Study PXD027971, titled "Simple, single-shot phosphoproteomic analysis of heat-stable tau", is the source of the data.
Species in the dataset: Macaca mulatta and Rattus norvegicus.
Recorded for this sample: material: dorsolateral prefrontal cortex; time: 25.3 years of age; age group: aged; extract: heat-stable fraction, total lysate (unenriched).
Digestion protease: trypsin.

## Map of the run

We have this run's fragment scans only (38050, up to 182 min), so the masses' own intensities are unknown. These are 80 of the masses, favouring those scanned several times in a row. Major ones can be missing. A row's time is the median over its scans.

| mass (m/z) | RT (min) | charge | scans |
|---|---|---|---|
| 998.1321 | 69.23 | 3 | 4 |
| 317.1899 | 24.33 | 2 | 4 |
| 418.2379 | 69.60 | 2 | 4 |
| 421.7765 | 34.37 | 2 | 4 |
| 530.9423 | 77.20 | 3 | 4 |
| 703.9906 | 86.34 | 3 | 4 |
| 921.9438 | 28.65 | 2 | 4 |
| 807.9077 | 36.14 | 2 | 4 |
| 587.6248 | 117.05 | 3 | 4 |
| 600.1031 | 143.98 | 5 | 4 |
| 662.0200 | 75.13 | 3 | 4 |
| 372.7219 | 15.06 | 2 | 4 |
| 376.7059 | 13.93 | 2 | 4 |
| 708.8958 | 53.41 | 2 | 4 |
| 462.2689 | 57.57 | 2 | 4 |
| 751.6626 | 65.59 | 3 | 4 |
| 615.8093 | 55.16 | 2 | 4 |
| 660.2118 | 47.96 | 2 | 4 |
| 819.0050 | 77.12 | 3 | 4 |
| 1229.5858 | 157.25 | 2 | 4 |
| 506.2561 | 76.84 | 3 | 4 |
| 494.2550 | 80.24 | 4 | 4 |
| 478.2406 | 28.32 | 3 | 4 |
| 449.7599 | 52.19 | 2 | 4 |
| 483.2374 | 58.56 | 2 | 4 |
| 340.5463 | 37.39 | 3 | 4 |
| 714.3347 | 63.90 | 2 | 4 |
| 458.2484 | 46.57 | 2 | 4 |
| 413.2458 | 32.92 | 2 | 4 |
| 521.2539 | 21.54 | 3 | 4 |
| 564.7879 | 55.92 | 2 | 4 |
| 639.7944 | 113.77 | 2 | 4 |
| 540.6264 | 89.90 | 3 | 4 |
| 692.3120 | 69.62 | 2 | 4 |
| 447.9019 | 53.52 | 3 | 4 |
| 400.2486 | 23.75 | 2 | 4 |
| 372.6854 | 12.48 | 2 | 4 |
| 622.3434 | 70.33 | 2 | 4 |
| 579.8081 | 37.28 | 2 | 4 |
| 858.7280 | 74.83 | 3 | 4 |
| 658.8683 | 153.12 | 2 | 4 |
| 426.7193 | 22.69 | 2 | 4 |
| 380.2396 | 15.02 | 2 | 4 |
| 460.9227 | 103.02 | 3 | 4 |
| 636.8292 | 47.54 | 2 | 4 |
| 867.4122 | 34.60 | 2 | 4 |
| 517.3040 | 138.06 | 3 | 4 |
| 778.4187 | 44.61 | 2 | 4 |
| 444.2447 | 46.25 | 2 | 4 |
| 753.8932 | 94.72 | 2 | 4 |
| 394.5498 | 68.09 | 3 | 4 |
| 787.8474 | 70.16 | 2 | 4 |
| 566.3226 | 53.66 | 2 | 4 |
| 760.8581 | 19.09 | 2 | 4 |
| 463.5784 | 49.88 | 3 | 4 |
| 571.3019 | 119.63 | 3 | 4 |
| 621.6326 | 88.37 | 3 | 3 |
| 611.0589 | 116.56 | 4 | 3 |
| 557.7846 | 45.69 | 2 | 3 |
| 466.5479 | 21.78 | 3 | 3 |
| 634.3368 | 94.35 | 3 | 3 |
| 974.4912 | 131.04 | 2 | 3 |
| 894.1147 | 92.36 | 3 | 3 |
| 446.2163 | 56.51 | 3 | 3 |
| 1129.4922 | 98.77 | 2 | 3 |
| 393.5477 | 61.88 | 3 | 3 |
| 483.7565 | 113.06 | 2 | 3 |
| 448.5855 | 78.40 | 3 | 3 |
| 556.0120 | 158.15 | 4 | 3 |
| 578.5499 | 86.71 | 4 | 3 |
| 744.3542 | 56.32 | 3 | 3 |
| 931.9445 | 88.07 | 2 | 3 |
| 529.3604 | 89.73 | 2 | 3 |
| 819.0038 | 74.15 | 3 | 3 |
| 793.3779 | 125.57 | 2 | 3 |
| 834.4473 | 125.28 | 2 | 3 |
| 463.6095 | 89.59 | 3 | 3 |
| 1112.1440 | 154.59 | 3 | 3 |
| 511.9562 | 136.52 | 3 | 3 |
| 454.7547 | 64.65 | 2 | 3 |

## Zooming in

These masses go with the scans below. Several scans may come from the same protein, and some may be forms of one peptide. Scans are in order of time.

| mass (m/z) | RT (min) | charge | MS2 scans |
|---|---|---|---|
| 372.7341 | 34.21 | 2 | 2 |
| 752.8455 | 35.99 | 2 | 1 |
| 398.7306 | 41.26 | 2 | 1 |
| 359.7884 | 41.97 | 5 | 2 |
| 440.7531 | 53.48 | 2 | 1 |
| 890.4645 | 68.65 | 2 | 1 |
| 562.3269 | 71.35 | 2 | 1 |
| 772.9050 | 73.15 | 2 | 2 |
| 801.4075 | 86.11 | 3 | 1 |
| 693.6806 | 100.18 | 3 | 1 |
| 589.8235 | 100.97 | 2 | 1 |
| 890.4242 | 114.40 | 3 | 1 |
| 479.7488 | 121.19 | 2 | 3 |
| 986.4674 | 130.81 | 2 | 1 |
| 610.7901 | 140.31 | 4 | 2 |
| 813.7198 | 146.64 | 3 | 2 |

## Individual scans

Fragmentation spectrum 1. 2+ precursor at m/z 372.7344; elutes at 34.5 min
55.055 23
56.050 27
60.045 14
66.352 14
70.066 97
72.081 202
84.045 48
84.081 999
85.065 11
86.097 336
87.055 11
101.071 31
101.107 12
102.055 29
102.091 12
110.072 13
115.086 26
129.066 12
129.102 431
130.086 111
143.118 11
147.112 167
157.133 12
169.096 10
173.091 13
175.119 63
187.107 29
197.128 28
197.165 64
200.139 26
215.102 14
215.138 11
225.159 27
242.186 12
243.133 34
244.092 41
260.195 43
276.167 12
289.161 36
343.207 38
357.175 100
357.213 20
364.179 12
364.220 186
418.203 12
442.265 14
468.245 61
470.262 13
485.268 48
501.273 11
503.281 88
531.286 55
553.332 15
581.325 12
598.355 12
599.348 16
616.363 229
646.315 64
Candidate sequences:
1. KLDGLAK: 85%
Source protein: Coiled-coil domain containing 136 (EGK_14114, G7MMB4)
What each peak is: y1 (147.11); y5 (503.28); y6 (616.36); b2 (242.19); b3 (357.21); b6 (598.36); y1-18 (129.10); y1-17 (130.09); y2-18 (200.14); y5-18 (485.27); b2-17 (225.16); b6-17 (581.33); a1 (101.11); p-17^2+ (364.22); internal DGLA (357.18); imm K-17 (84.08); imm L/I (86.10)

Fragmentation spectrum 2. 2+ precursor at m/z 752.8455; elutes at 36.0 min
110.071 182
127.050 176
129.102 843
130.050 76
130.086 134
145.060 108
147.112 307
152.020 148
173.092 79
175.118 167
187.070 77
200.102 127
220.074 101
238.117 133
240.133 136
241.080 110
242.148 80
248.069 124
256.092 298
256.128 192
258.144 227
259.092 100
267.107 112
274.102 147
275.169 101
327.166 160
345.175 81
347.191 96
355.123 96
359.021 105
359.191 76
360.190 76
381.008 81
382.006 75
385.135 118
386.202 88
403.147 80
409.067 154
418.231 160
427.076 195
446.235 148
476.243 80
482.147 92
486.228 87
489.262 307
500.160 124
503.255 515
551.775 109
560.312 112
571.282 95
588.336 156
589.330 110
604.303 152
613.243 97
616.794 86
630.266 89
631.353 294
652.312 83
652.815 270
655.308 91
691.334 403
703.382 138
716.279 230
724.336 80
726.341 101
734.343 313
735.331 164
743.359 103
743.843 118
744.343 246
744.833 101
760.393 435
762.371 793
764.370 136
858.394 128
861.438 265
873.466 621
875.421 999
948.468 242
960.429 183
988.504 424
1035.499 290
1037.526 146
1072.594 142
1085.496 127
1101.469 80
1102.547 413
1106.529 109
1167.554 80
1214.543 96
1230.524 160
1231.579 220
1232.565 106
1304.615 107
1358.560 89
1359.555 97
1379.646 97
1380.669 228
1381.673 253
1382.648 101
Candidate sequences:
1. GSEENLDEAREQK: 99%
Source protein: Alpha-adducin (ADD1, G7MFT4)
What each peak is: y1 (147.11); y2 (275.17); y4 (560.31); y5 (631.35); y6 (760.39); y7 (875.42); y8 (988.50); y9 (1102.55); y9^2+ (551.78); y10 (1231.58); y12^2+ (724.34); b2 (145.06); b3 (274.10); b4 (403.15); b6 (630.27); b10 (1101.47); b11 (1230.52); b12 (1358.56); y1-18 (129.10); y1-17 (130.09); y2-17 (258.14); y3-18 (386.20); y6-17 (743.36); y7-17 (858.39); y10-17 (1214.54); b2-18 (127.05); b3-18 (256.09); b4-18 (385.14); b5-17 (500.16); b6-17 (613.24); p-18^2+ (743.84); p-17^2+ (744.34); internal EARE (486.23); b12 iso1 (1359.56)

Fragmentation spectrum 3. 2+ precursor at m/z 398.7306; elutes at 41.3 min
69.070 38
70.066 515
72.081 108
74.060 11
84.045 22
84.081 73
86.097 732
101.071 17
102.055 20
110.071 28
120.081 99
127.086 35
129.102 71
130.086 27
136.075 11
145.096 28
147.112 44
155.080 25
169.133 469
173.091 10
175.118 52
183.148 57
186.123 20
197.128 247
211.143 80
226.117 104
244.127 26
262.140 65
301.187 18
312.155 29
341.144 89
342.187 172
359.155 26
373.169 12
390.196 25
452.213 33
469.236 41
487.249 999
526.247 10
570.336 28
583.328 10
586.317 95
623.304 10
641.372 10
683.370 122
Candidate sequences:
1. IPVPQDK: 99%
Source protein: ATP synthase peripheral stalk subunit d, mitochondrial (ATP5PD, F6PTU2)
What each peak is: y1 (147.11); y2 (262.14); y3 (390.20); y4 (487.25); y4^2+ (244.13); y5 (586.32); y6 (683.37); y6^2+ (342.19); b2 (211.14); y1-18 (129.10); y1-17 (130.09); y3-17 (373.17); y4-18 (469.24); a2 (183.15); internal PV-28 (169.13); internal PV (197.13); internal PQ (226.12); internal PQD (341.14); imm P (70.07); imm V (72.08); imm Q-17 (84.05); imm K-17 (84.08); imm L/I (86.10); imm Q (101.07)

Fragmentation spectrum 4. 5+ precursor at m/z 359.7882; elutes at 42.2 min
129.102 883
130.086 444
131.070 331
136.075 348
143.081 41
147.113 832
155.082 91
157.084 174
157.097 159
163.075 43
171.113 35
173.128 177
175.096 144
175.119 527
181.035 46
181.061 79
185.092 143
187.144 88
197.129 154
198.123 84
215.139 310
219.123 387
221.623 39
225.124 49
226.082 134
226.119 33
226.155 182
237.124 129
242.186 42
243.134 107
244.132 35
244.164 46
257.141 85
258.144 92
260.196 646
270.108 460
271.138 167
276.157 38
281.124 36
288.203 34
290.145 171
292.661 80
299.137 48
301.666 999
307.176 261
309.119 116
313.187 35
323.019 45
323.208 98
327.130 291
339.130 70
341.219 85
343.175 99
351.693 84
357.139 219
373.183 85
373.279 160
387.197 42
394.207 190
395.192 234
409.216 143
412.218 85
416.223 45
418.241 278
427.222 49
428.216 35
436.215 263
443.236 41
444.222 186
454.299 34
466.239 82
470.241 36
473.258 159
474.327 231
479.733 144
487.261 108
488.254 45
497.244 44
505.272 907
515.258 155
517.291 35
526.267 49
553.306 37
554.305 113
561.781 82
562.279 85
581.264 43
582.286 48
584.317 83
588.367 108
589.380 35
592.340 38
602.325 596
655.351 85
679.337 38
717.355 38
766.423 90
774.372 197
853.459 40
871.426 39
Candidate sequences: no peptide assigned

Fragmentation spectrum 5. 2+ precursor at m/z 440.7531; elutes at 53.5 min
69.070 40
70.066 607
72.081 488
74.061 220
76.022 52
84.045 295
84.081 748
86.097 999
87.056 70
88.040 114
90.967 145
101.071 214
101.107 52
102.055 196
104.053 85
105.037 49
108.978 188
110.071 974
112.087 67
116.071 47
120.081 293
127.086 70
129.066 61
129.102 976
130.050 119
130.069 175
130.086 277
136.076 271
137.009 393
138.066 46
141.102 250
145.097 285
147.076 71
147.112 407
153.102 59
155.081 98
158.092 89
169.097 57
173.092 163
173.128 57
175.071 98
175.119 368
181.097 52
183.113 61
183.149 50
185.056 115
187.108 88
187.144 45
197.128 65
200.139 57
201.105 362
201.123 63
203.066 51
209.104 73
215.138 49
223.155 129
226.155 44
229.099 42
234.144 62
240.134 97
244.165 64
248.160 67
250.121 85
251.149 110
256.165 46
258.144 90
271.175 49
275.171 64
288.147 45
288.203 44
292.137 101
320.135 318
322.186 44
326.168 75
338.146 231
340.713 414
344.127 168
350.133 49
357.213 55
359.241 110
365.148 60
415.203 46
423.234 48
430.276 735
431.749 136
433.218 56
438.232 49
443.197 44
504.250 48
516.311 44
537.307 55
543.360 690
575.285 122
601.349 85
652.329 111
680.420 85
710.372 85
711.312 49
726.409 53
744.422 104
Candidate sequences:
1. EAHLAALR: 99%
Source protein: Stathmin (STMN3, F6V0C3)
What each peak is: y1 (175.12); y2 (288.20); y3 (359.24); y4 (430.28); y5 (543.36); y6 (680.42); y6^2+ (340.71); b3 (338.15); y1-17 (158.09); y2-17 (271.18); b3-18 (320.14); b4-18 (433.22); b6-18^2+ (288.15); a1 (102.06); a2 (173.09); p-18^2+ (431.75); internal LAA (256.17); internal AHL (322.19); imm E-18 (84.05); imm L/I (86.10); imm H (110.07); imm R-17 (112.09)

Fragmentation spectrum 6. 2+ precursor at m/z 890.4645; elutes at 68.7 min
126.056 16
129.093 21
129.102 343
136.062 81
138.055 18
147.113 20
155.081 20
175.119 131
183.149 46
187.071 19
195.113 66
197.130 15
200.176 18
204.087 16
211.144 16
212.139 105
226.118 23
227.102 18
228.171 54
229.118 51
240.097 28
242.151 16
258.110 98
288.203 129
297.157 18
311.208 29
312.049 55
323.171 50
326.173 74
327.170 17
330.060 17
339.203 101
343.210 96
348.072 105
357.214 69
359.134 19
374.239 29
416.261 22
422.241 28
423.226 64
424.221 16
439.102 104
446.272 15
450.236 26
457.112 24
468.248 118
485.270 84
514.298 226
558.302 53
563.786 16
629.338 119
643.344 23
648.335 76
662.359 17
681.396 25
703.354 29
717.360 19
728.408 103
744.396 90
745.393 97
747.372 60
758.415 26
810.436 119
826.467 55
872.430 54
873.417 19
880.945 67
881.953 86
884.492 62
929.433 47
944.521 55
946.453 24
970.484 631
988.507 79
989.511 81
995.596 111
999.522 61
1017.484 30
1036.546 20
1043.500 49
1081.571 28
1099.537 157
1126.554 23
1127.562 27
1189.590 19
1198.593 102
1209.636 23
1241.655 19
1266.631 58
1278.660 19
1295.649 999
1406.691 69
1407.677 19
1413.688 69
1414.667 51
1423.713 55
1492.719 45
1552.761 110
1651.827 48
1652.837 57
Candidate sequences:
1. KVEQPVEPETEPELR: 99%
Source protein: Apolipoprotein E (APOE, Q28502)
What each peak is: y1 (175.12); y2 (288.20); y4 (514.30); y5 (643.34); y6 (744.40); y7 (873.42); y8 (970.48); y9 (1099.54); y10 (1198.59); y11 (1295.65); y11^2+ (648.34); y12 (1423.71); y13 (1552.76); y14 (1651.83); b2 (228.17); b3 (357.21); b4 (485.27); b6 (681.40); b7 (810.44); b9 (1036.55); b11 (1266.63); b13 (1492.72); y12-17 (1406.69); y12-18^2+ (703.35); b2-17 (211.14); b3-18 (339.20); b4-17 (468.25); a2 (200.18); p-17^2+ (881.95); internal PV (197.13); internal QP (226.12); internal EP (227.10); internal VE (229.12); internal EQ-18 (240.10); internal EQ (258.11); internal PVE (326.17); internal PVEP (423.23); y14 iso1 (1652.84)

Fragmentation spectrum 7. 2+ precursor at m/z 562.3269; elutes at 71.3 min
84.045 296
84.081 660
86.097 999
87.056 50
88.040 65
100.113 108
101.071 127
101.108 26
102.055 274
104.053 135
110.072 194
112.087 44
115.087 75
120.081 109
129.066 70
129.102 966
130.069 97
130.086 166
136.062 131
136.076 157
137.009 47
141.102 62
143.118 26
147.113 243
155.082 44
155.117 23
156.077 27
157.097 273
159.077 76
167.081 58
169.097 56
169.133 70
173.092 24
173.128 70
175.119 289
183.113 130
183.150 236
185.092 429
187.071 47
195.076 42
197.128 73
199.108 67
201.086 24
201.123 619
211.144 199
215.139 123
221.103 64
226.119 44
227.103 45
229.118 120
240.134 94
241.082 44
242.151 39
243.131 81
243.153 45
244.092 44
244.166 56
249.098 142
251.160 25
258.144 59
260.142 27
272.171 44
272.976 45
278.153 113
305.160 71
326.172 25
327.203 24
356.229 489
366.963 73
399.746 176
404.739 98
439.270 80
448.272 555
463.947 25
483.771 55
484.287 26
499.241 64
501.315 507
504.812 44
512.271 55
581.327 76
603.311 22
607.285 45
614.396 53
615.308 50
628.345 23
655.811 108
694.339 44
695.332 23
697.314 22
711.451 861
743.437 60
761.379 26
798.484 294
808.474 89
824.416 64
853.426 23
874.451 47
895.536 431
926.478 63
Candidate sequences:
1. DLPSPLPTKR: 99%
Source protein: Cold shock domain-containing protein C2 (Csdc2, Q63430, Rattus norvegicus)
What each peak is: y1 (175.12); y4 (501.32); y5 (614.40); y6 (711.45); y6^2+ (356.23); y7 (798.48); y7^2+ (399.75); y8 (895.54); y8^2+ (448.27); y9^2+ (504.81); b2 (229.12); b3 (326.17); y4-17 (484.29); y8-18^2+ (439.27); a1 (88.04); a2 (201.12); internal PS-28 (157.10); internal PS-18 (167.08); internal LP-28 (183.15); internal PS (185.09); internal PT (199.11); internal LP (211.14); internal PTK (327.20); imm K-17 (84.08); imm L/I (86.10); imm K (101.11); imm R-17 (112.09)

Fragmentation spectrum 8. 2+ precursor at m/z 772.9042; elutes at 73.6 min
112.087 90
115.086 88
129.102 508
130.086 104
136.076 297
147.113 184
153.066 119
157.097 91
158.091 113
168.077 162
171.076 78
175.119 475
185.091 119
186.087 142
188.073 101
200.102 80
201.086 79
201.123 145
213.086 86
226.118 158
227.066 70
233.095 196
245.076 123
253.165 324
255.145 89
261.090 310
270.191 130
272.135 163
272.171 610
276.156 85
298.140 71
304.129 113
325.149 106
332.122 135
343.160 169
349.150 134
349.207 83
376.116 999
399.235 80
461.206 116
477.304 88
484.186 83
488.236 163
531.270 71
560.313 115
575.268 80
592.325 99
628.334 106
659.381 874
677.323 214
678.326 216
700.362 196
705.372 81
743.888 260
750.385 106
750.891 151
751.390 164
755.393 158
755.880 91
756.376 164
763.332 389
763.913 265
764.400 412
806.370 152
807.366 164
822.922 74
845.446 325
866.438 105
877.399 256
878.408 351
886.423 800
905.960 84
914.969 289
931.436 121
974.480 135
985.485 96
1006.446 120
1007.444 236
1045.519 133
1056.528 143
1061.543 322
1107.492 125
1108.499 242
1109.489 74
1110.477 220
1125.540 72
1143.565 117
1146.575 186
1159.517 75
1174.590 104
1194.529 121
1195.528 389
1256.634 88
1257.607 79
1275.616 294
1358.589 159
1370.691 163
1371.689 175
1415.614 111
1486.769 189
Candidate sequences:
1. LRETAEADVASLNR: 99%
Source protein: Tropomyosin alpha-1 chain isoform 6 (TPM1, H9F3B5)
What each peak is: y1 (175.12); y5 (560.31); y6 (659.38); y8 (845.45); y9 (974.48); y10 (1045.52); y11 (1146.58); y12 (1275.62); b2 (270.19); b3 (399.24); b6 (700.36); b8 (886.42); b9 (985.49); b10 (1056.53); b11 (1143.57); b12 (1256.63); b13 (1370.69); y1-17 (158.09); y2-17 (272.14); y12-18 (1257.61); b2-17 (253.17); b11-18 (1125.54); b13-17^2+ (677.32); p-17^2+ (764.40); imm R-17 (112.09); b13 iso1 (1371.69)

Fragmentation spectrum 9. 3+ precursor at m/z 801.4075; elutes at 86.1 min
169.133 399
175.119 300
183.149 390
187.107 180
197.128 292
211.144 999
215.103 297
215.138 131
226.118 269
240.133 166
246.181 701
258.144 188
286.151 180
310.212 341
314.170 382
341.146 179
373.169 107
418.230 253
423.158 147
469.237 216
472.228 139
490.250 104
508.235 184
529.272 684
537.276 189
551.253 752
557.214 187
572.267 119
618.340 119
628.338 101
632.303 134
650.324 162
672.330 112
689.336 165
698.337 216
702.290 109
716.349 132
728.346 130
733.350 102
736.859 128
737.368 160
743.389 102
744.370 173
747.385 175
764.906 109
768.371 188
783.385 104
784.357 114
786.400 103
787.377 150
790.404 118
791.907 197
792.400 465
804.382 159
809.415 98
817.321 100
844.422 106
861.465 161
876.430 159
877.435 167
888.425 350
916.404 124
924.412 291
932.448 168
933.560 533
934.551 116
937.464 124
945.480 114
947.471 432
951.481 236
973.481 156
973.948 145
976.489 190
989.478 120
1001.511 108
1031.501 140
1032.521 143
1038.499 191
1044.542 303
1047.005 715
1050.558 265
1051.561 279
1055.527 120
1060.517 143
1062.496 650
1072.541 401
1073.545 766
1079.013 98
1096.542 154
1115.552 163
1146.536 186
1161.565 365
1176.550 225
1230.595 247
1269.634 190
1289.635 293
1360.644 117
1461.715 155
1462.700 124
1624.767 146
Candidate sequences:
1. IPVPQDKYTAQVDAEEKEDVK: 99%
Source protein: ATP synthase peripheral stalk subunit d, mitochondrial (ATP5PD, F6PTU2)
What each peak is: y2 (246.18); y4 (490.25); y5 (618.34); y6 (747.39); y7 (876.43); y8 (947.47); y9 (1062.50); y10 (1161.57); y11 (1289.64); y12 (1360.64); y13 (1461.72); y14 (1624.77); y18^2+ (1047.01); y18^3+ (698.34); y19^2+ (1096.54); b2 (211.14); b3 (310.21); b19^2+ (1079.01); y12-17^2+ (672.33); y14-17^2+ (804.38); y17-18^2+ (989.48); y18-17^2+ (1038.50); a2 (183.15); internal PQD (341.15); internal KED (373.17); internal PQDK (469.24); internal DKYT (508.24); internal PQDKY (632.30); internal PQDKYT (733.35); y7 iso1 (877.44)

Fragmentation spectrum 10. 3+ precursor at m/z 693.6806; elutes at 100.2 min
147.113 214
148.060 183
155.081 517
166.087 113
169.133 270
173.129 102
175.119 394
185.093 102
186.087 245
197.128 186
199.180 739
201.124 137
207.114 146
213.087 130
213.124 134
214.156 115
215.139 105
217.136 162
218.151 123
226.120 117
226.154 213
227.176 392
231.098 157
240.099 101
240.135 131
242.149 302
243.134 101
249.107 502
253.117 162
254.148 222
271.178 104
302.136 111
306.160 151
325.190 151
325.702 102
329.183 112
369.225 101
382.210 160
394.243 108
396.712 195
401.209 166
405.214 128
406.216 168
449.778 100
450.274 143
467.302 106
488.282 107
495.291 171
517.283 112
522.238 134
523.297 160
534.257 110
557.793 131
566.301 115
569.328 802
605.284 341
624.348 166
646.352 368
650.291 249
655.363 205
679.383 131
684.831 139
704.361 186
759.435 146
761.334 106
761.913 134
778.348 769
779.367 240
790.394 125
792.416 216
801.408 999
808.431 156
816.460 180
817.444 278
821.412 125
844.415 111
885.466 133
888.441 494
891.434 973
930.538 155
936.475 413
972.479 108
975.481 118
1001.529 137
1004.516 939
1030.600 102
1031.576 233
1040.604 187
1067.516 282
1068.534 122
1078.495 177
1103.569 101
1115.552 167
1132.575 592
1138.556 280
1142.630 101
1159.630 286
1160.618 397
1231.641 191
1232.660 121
Candidate sequences:
1. AYKSELEEQLSPVAEETR: 99%
Source protein: Apolipoprotein E (APOE, Q28502)
What each peak is: y1 (175.12); y3 (405.21); y4 (534.26); y5 (605.28); y6 (704.36); y7 (801.41); y7^2+ (401.21); y8 (888.44); y9 (1001.53); y17^2+ (1004.52); b7 (821.41); b9 (1078.50); a2 (207.11)
Likely interfering peptide: LLSDHIEQMATE [z=2] - y1 (148.06); b2 (227.18); y2 (249.11); b6 (679.38); b8 (936.48); b9 (1067.52); b10 (1138.56)

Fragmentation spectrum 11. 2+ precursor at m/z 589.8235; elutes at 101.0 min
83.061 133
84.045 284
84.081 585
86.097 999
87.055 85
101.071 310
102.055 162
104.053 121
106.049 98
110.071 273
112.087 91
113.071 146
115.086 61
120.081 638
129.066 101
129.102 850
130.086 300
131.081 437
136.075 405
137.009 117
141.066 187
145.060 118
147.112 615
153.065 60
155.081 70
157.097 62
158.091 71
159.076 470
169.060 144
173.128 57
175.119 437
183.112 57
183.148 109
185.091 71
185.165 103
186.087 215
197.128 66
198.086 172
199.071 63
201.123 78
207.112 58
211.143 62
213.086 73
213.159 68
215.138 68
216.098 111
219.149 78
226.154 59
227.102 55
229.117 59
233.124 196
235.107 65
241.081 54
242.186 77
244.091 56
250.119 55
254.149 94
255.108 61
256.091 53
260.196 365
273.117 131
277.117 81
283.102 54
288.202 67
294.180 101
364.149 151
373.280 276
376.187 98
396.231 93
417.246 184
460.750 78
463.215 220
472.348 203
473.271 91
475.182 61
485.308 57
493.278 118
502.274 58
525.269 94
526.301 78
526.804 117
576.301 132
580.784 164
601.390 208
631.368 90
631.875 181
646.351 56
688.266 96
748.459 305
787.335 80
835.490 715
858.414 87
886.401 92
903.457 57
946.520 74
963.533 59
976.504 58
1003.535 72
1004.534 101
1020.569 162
Candidate sequences:
1. ASGQSFEVILK: 99%
Source protein: Stathmin (STMN3, F6V0C3)
What each peak is: y1 (147.11); y2 (260.20); y3 (373.28); y4 (472.35); y5 (601.39); y6 (748.46); y7 (835.49); y9 (1020.57); b2 (159.08); b3 (216.10); y1-18 (129.10); y1-17 (130.09); y2-18 (242.19); y8-17 (946.52); y8-18^2+ (473.27); y9-17 (1003.54); y9-17^2+ (502.27); b2-18 (141.07); b3-18 (198.09); a2 (131.08); internal SGQ-18 (255.11); internal SGQ (273.12); internal SFE (364.15); internal FEV (376.19); internal SFEV (463.22); imm E-18 (84.05); imm K-17 (84.08); imm L/I (86.10); imm Q (101.07); imm E (102.06); imm F (120.08)

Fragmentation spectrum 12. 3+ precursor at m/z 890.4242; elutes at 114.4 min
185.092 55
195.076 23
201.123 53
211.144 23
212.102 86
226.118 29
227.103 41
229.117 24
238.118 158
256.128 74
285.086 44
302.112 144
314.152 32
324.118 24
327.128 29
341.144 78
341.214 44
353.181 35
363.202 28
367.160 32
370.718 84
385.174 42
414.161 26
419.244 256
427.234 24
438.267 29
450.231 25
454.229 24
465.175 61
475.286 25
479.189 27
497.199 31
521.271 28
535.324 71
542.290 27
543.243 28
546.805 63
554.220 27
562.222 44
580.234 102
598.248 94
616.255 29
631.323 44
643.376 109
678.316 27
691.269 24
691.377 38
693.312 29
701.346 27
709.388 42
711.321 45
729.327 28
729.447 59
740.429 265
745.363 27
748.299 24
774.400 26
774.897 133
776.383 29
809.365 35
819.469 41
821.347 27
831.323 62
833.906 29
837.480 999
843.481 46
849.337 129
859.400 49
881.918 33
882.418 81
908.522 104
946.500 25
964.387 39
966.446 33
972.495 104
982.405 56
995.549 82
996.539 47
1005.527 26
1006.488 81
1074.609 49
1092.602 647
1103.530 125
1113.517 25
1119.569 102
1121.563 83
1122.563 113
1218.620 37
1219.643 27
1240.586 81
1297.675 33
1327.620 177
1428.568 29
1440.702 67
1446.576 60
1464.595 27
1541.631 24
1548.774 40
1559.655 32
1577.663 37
Candidate sequences:
1. WDYPEGTPN(deam)GGSTTLPSAPPPASAGLK: 90%
Source protein: Negative regulator of P-body association (EGK_20560, F7EAP2)
What each peak is: y5 (475.29); y7 (643.38); y8 (740.43); y8^2+ (370.72); y9 (837.48); y9^2+ (419.24); y10 (908.52); y11 (995.55); y12 (1092.60); y12^2+ (546.81); b2 (302.11); b3 (465.18); b5 (691.27); b6 (748.30); b7 (849.34); b14 (1464.60); b15 (1577.66); y9-18 (819.47); b7-18 (831.32); b14-18 (1446.58); b15-18 (1559.66); a7 (821.35); internal PS (185.09); internal LP (211.14); internal PE (227.10); internal GTP-18 (238.12); internal GTP (256.13); internal PN(deam)GG (327.13); internal PSAP (353.18); internal APPP (363.20); internal PN(deam)GGS (414.16); internal PSAPP (450.23); internal PPPASA (521.27)

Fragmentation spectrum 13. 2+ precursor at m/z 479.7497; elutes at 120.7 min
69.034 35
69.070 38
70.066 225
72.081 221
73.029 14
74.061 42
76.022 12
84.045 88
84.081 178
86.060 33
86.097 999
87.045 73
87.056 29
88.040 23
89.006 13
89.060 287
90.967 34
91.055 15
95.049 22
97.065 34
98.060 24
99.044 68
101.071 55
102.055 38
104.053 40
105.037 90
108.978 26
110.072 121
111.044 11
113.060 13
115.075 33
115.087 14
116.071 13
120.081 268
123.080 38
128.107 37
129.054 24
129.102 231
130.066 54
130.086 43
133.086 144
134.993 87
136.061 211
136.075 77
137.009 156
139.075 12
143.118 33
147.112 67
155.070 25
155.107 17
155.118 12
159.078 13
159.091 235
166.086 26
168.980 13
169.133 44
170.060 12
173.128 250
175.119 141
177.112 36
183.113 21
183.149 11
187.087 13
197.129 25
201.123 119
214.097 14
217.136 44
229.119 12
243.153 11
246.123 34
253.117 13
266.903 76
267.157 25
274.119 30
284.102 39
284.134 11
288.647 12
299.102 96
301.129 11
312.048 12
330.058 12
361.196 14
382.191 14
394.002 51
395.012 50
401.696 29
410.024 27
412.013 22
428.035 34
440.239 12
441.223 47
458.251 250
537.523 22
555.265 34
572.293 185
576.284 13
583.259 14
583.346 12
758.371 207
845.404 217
Candidate sequences:
1. ISWNPWR: 99%
Source protein: Proline-rich transmembrane protein 3 (PRRT3, F7HJU3)
What each peak is: y1 (175.12); y2 (361.20); y3 (458.25); y4 (572.29); y5 (758.37); y6 (845.40); b2 (201.12); y3-18 (440.24); y3-17 (441.22); y4-17 (555.27); b2-18 (183.11); a2 (173.13); internal SW-28 (246.12); internal SW (274.12); internal WN (301.13); imm P (70.07); imm L/I (86.10); imm N (87.06); imm W (159.09)

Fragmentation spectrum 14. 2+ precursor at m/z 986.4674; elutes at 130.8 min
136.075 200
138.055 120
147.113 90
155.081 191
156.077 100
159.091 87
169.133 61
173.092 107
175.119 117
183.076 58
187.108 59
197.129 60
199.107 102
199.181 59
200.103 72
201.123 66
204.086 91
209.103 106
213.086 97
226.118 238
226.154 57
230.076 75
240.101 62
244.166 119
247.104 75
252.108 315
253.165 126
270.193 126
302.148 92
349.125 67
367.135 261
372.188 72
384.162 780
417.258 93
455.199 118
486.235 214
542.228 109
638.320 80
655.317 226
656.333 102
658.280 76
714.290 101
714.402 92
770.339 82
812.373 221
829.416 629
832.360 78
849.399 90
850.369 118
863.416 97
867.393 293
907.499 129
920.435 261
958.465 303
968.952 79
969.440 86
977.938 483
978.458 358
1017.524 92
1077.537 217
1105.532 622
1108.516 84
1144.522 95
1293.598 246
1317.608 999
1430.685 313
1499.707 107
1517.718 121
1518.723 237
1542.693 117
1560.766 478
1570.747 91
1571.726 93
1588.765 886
Candidate sequences:
1. LRFPAEDEFPDLSAHNN: 99%
Source protein: Creatine kinase B-type (CKB, A0A1D5RHN0)
What each peak is: y2 (247.10); y3 (384.16); y4 (455.20); y5 (542.23); y6 (655.32); y7 (770.34); y8 (867.39); b2 (270.19); b3 (417.26); b6 (714.40); b7 (829.42); b8 (958.47); b9 (1105.53); b11 (1317.61); b12 (1430.69); b13 (1517.72); b14 (1588.77); b15^2+ (863.42); b16^2+ (920.44); y2-17 (230.08); y3-17 (367.14); y8-18 (849.40); y8-17 (850.37); b2-17 (253.17); b13-18 (1499.71); b14-18 (1570.75); b14-17 (1571.73); a9 (1077.54); a14 (1560.77); p-17^2+ (977.94); internal LS (201.12); internal AH (209.10); internal PD (213.09); internal HN (252.11)

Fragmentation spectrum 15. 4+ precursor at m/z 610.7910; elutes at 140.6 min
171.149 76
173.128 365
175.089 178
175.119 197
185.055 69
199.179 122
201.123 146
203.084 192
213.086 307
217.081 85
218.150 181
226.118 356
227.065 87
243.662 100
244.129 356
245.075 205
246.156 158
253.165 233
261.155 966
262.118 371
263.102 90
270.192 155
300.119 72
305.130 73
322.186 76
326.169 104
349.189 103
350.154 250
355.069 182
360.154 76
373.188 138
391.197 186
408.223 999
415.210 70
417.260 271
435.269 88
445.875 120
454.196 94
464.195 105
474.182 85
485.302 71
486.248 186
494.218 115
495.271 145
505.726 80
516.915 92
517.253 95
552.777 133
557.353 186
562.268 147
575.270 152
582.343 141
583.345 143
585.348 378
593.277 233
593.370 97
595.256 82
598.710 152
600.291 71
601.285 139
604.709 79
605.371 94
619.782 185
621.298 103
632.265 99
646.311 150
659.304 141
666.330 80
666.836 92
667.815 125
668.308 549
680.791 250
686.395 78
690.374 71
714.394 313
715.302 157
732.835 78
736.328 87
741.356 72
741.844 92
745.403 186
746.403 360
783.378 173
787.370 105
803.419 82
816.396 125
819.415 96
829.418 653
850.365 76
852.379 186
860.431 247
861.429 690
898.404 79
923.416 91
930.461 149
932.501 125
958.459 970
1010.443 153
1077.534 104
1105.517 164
Compared with scan 14, the neutral mass is about 468.21 Da heavier. The peaks in common include that scan's b2, b3, b6, b7, b8 and b9. Shifted by that mass: that scan's y3 to 852.38 (y7 here), y4 to 923.42 (y8 here), y5 to 1010.44 (y9 here).
Candidate sequences:
1. LRFPAEDEFPDLSAHN(deam)NHMAK: 75%
2. LRFPAEDEFPDLSAHNN(deam)HMAK: 20%
The site of the modification is ambiguous.
Source protein: Creatine kinase B-type (CKB, A0A1D5RHN0)
What each peak is under the best match: y2 (218.15); y3 (349.19); y4 (486.25); y5 (600.29); y7 (852.38); y8 (923.42); y9 (1010.44); y9^2+ (505.73); y10^2+ (562.27); y11^2+ (619.78); y12^2+ (668.31); y12^3+ (445.88); y13^2+ (741.84); b2 (270.19); b3 (417.26); b5 (585.35); b6 (714.39); b7 (829.42); b7^2+ (415.21); b8 (958.46); b9 (1105.52); b11^2+ (659.30); y2-17 (201.12); y13-18^2+ (732.84); b2-17 (253.17); b10-17^2+ (593.28); a5 (557.35); a6 (686.40); a8 (930.46); a9 (1077.53); internal PDL (326.17); internal FPD (360.15); internal PDLSAH (621.30)

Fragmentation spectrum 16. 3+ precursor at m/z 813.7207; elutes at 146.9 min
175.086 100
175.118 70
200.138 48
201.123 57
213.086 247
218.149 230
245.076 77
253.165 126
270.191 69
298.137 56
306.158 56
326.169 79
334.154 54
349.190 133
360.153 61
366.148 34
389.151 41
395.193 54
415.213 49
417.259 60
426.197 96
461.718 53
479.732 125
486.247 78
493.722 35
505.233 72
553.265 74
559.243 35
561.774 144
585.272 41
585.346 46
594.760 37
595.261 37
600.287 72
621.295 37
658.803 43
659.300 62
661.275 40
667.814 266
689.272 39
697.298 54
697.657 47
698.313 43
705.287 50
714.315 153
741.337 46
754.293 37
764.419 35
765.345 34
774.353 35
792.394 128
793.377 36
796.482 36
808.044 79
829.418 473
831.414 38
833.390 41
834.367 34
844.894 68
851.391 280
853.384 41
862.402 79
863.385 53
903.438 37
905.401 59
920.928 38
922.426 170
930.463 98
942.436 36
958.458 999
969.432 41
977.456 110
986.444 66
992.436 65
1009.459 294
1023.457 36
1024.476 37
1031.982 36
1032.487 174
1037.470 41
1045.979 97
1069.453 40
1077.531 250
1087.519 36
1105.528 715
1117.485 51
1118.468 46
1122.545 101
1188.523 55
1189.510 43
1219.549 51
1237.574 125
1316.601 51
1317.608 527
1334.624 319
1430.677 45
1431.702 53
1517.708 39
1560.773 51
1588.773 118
Relative to scan 14, the neutral mass is about 467.22 Da heavier. Recurring here: that scan's b3, b7, b8, b9, b11, b12, b13 and b14. Moved by the same mass: scan 14's y3 to 851.39 (y7 here), y4 to 922.43 (y8 here), y5 to 1009.46 (y9 here), y6 to 1122.55 (y10 here), y7 to 1237.57 (y11 here).
Candidate sequences:
1. LRFPAEDEFPDLSAHNNHMAK: 99%
Source protein: Creatine kinase B-type (CKB, A0A1D5RHN0)
What each peak is: y2 (218.15); y3 (349.19); y4 (486.25); y5 (600.29); y7 (851.39); y7^2+ (426.20); y8 (922.43); y8^2+ (461.72); y9 (1009.46); y9^2+ (505.23); y10 (1122.55); y10^2+ (561.77); y11 (1237.57); y12 (1334.62); y12^2+ (667.81); y15^2+ (863.39); b2 (270.19); b3 (417.26); b5 (585.35); b7 (829.42); b7^2+ (415.21); b8 (958.46); b8^2+ (479.73); b9 (1105.53); b9^2+ (553.27); b11 (1317.61); b11^2+ (659.30); b12 (1430.68); b13 (1517.71); b14 (1588.77); b17^2+ (977.46); b18^2+ (1045.98); y2-18 (200.14); y2-17 (201.12); y6-17 (697.30); y7-17 (834.37); y8-17 (905.40); y9-17 (992.44); y11-18 (1219.55); y12-18 (1316.60); y12-18^2+ (658.80); b2-17 (253.17); b9-18 (1087.52); b18-17^2+ (1037.47); a8 (930.46); a9 (1077.53); p-17^3+ (808.04); internal PD (213.09); internal ED (245.08); internal PAE (298.14); internal PDL (326.17); internal FPD (360.15); internal HNN (366.15); internal PDLSAH (621.30); internal PAEDEF (689.27)

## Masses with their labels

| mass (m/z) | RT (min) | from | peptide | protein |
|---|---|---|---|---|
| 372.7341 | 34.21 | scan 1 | KLDGLAK | Coiled-coil domain containing 136 (G7MMB4) |
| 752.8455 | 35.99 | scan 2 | GSEENLDEAREQK | ADD1 |
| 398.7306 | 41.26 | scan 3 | IPVPQDK | ATP5PD |
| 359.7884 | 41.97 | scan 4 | unlabelled | - |
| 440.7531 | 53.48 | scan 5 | EAHLAALR | STMN3 |
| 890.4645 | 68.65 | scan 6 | KVEQPVEPETEPELR | APOE |
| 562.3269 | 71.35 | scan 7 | DLPSPLPTKR | Csdc2 |
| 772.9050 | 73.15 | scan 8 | LRETAEADVASLNR | TPM1 |
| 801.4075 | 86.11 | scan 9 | IPVPQDKYTAQVDAEEKEDVK | ATP5PD |
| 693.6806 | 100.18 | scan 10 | AYKSELEEQLSPVAEETR | APOE |
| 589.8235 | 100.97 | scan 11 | ASGQSFEVILK | STMN3 |
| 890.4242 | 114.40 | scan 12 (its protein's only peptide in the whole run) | WDYPEGTPN(deam)GGSTTLPSAPPPASAGLK | Negative regulator of P-body association (F7EAP2) (rests on one peptide) |
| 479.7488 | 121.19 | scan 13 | ISWNPWR | PRRT3 |
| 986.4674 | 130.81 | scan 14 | LRFPAEDEFPDLSAHNN | CKB |
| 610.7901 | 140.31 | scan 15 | LRFPAEDEFPDLSAHN(deam)NHMAK (site uncertain) | CKB |
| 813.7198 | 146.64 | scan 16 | LRFPAEDEFPDLSAHNNHMAK | CKB |

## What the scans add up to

- Scans 3 and 9: 2 peptides of ATP synthase peripheral stalk subunit d, mitochondrial (ATP5PD, F6PTU2). These scans cover residues 79-99 of its 161 residues.
- Scans 5 and 11: 2 peptides of Stathmin (STMN3, F6V0C3). These scans cover residues 53-63 and 152-159 of its 184 residues.
- Scans 6 and 10: 2 peptides of Apolipoprotein E (APOE, Q28502). These scans cover residues 19-33 and 91-108 of its 295 residues.
- Scans 14, 15 and 16: 2 peptides of Creatine kinase B-type (CKB, A0A1D5RHN0). These scans cover residues 24-44 of its 393 residues.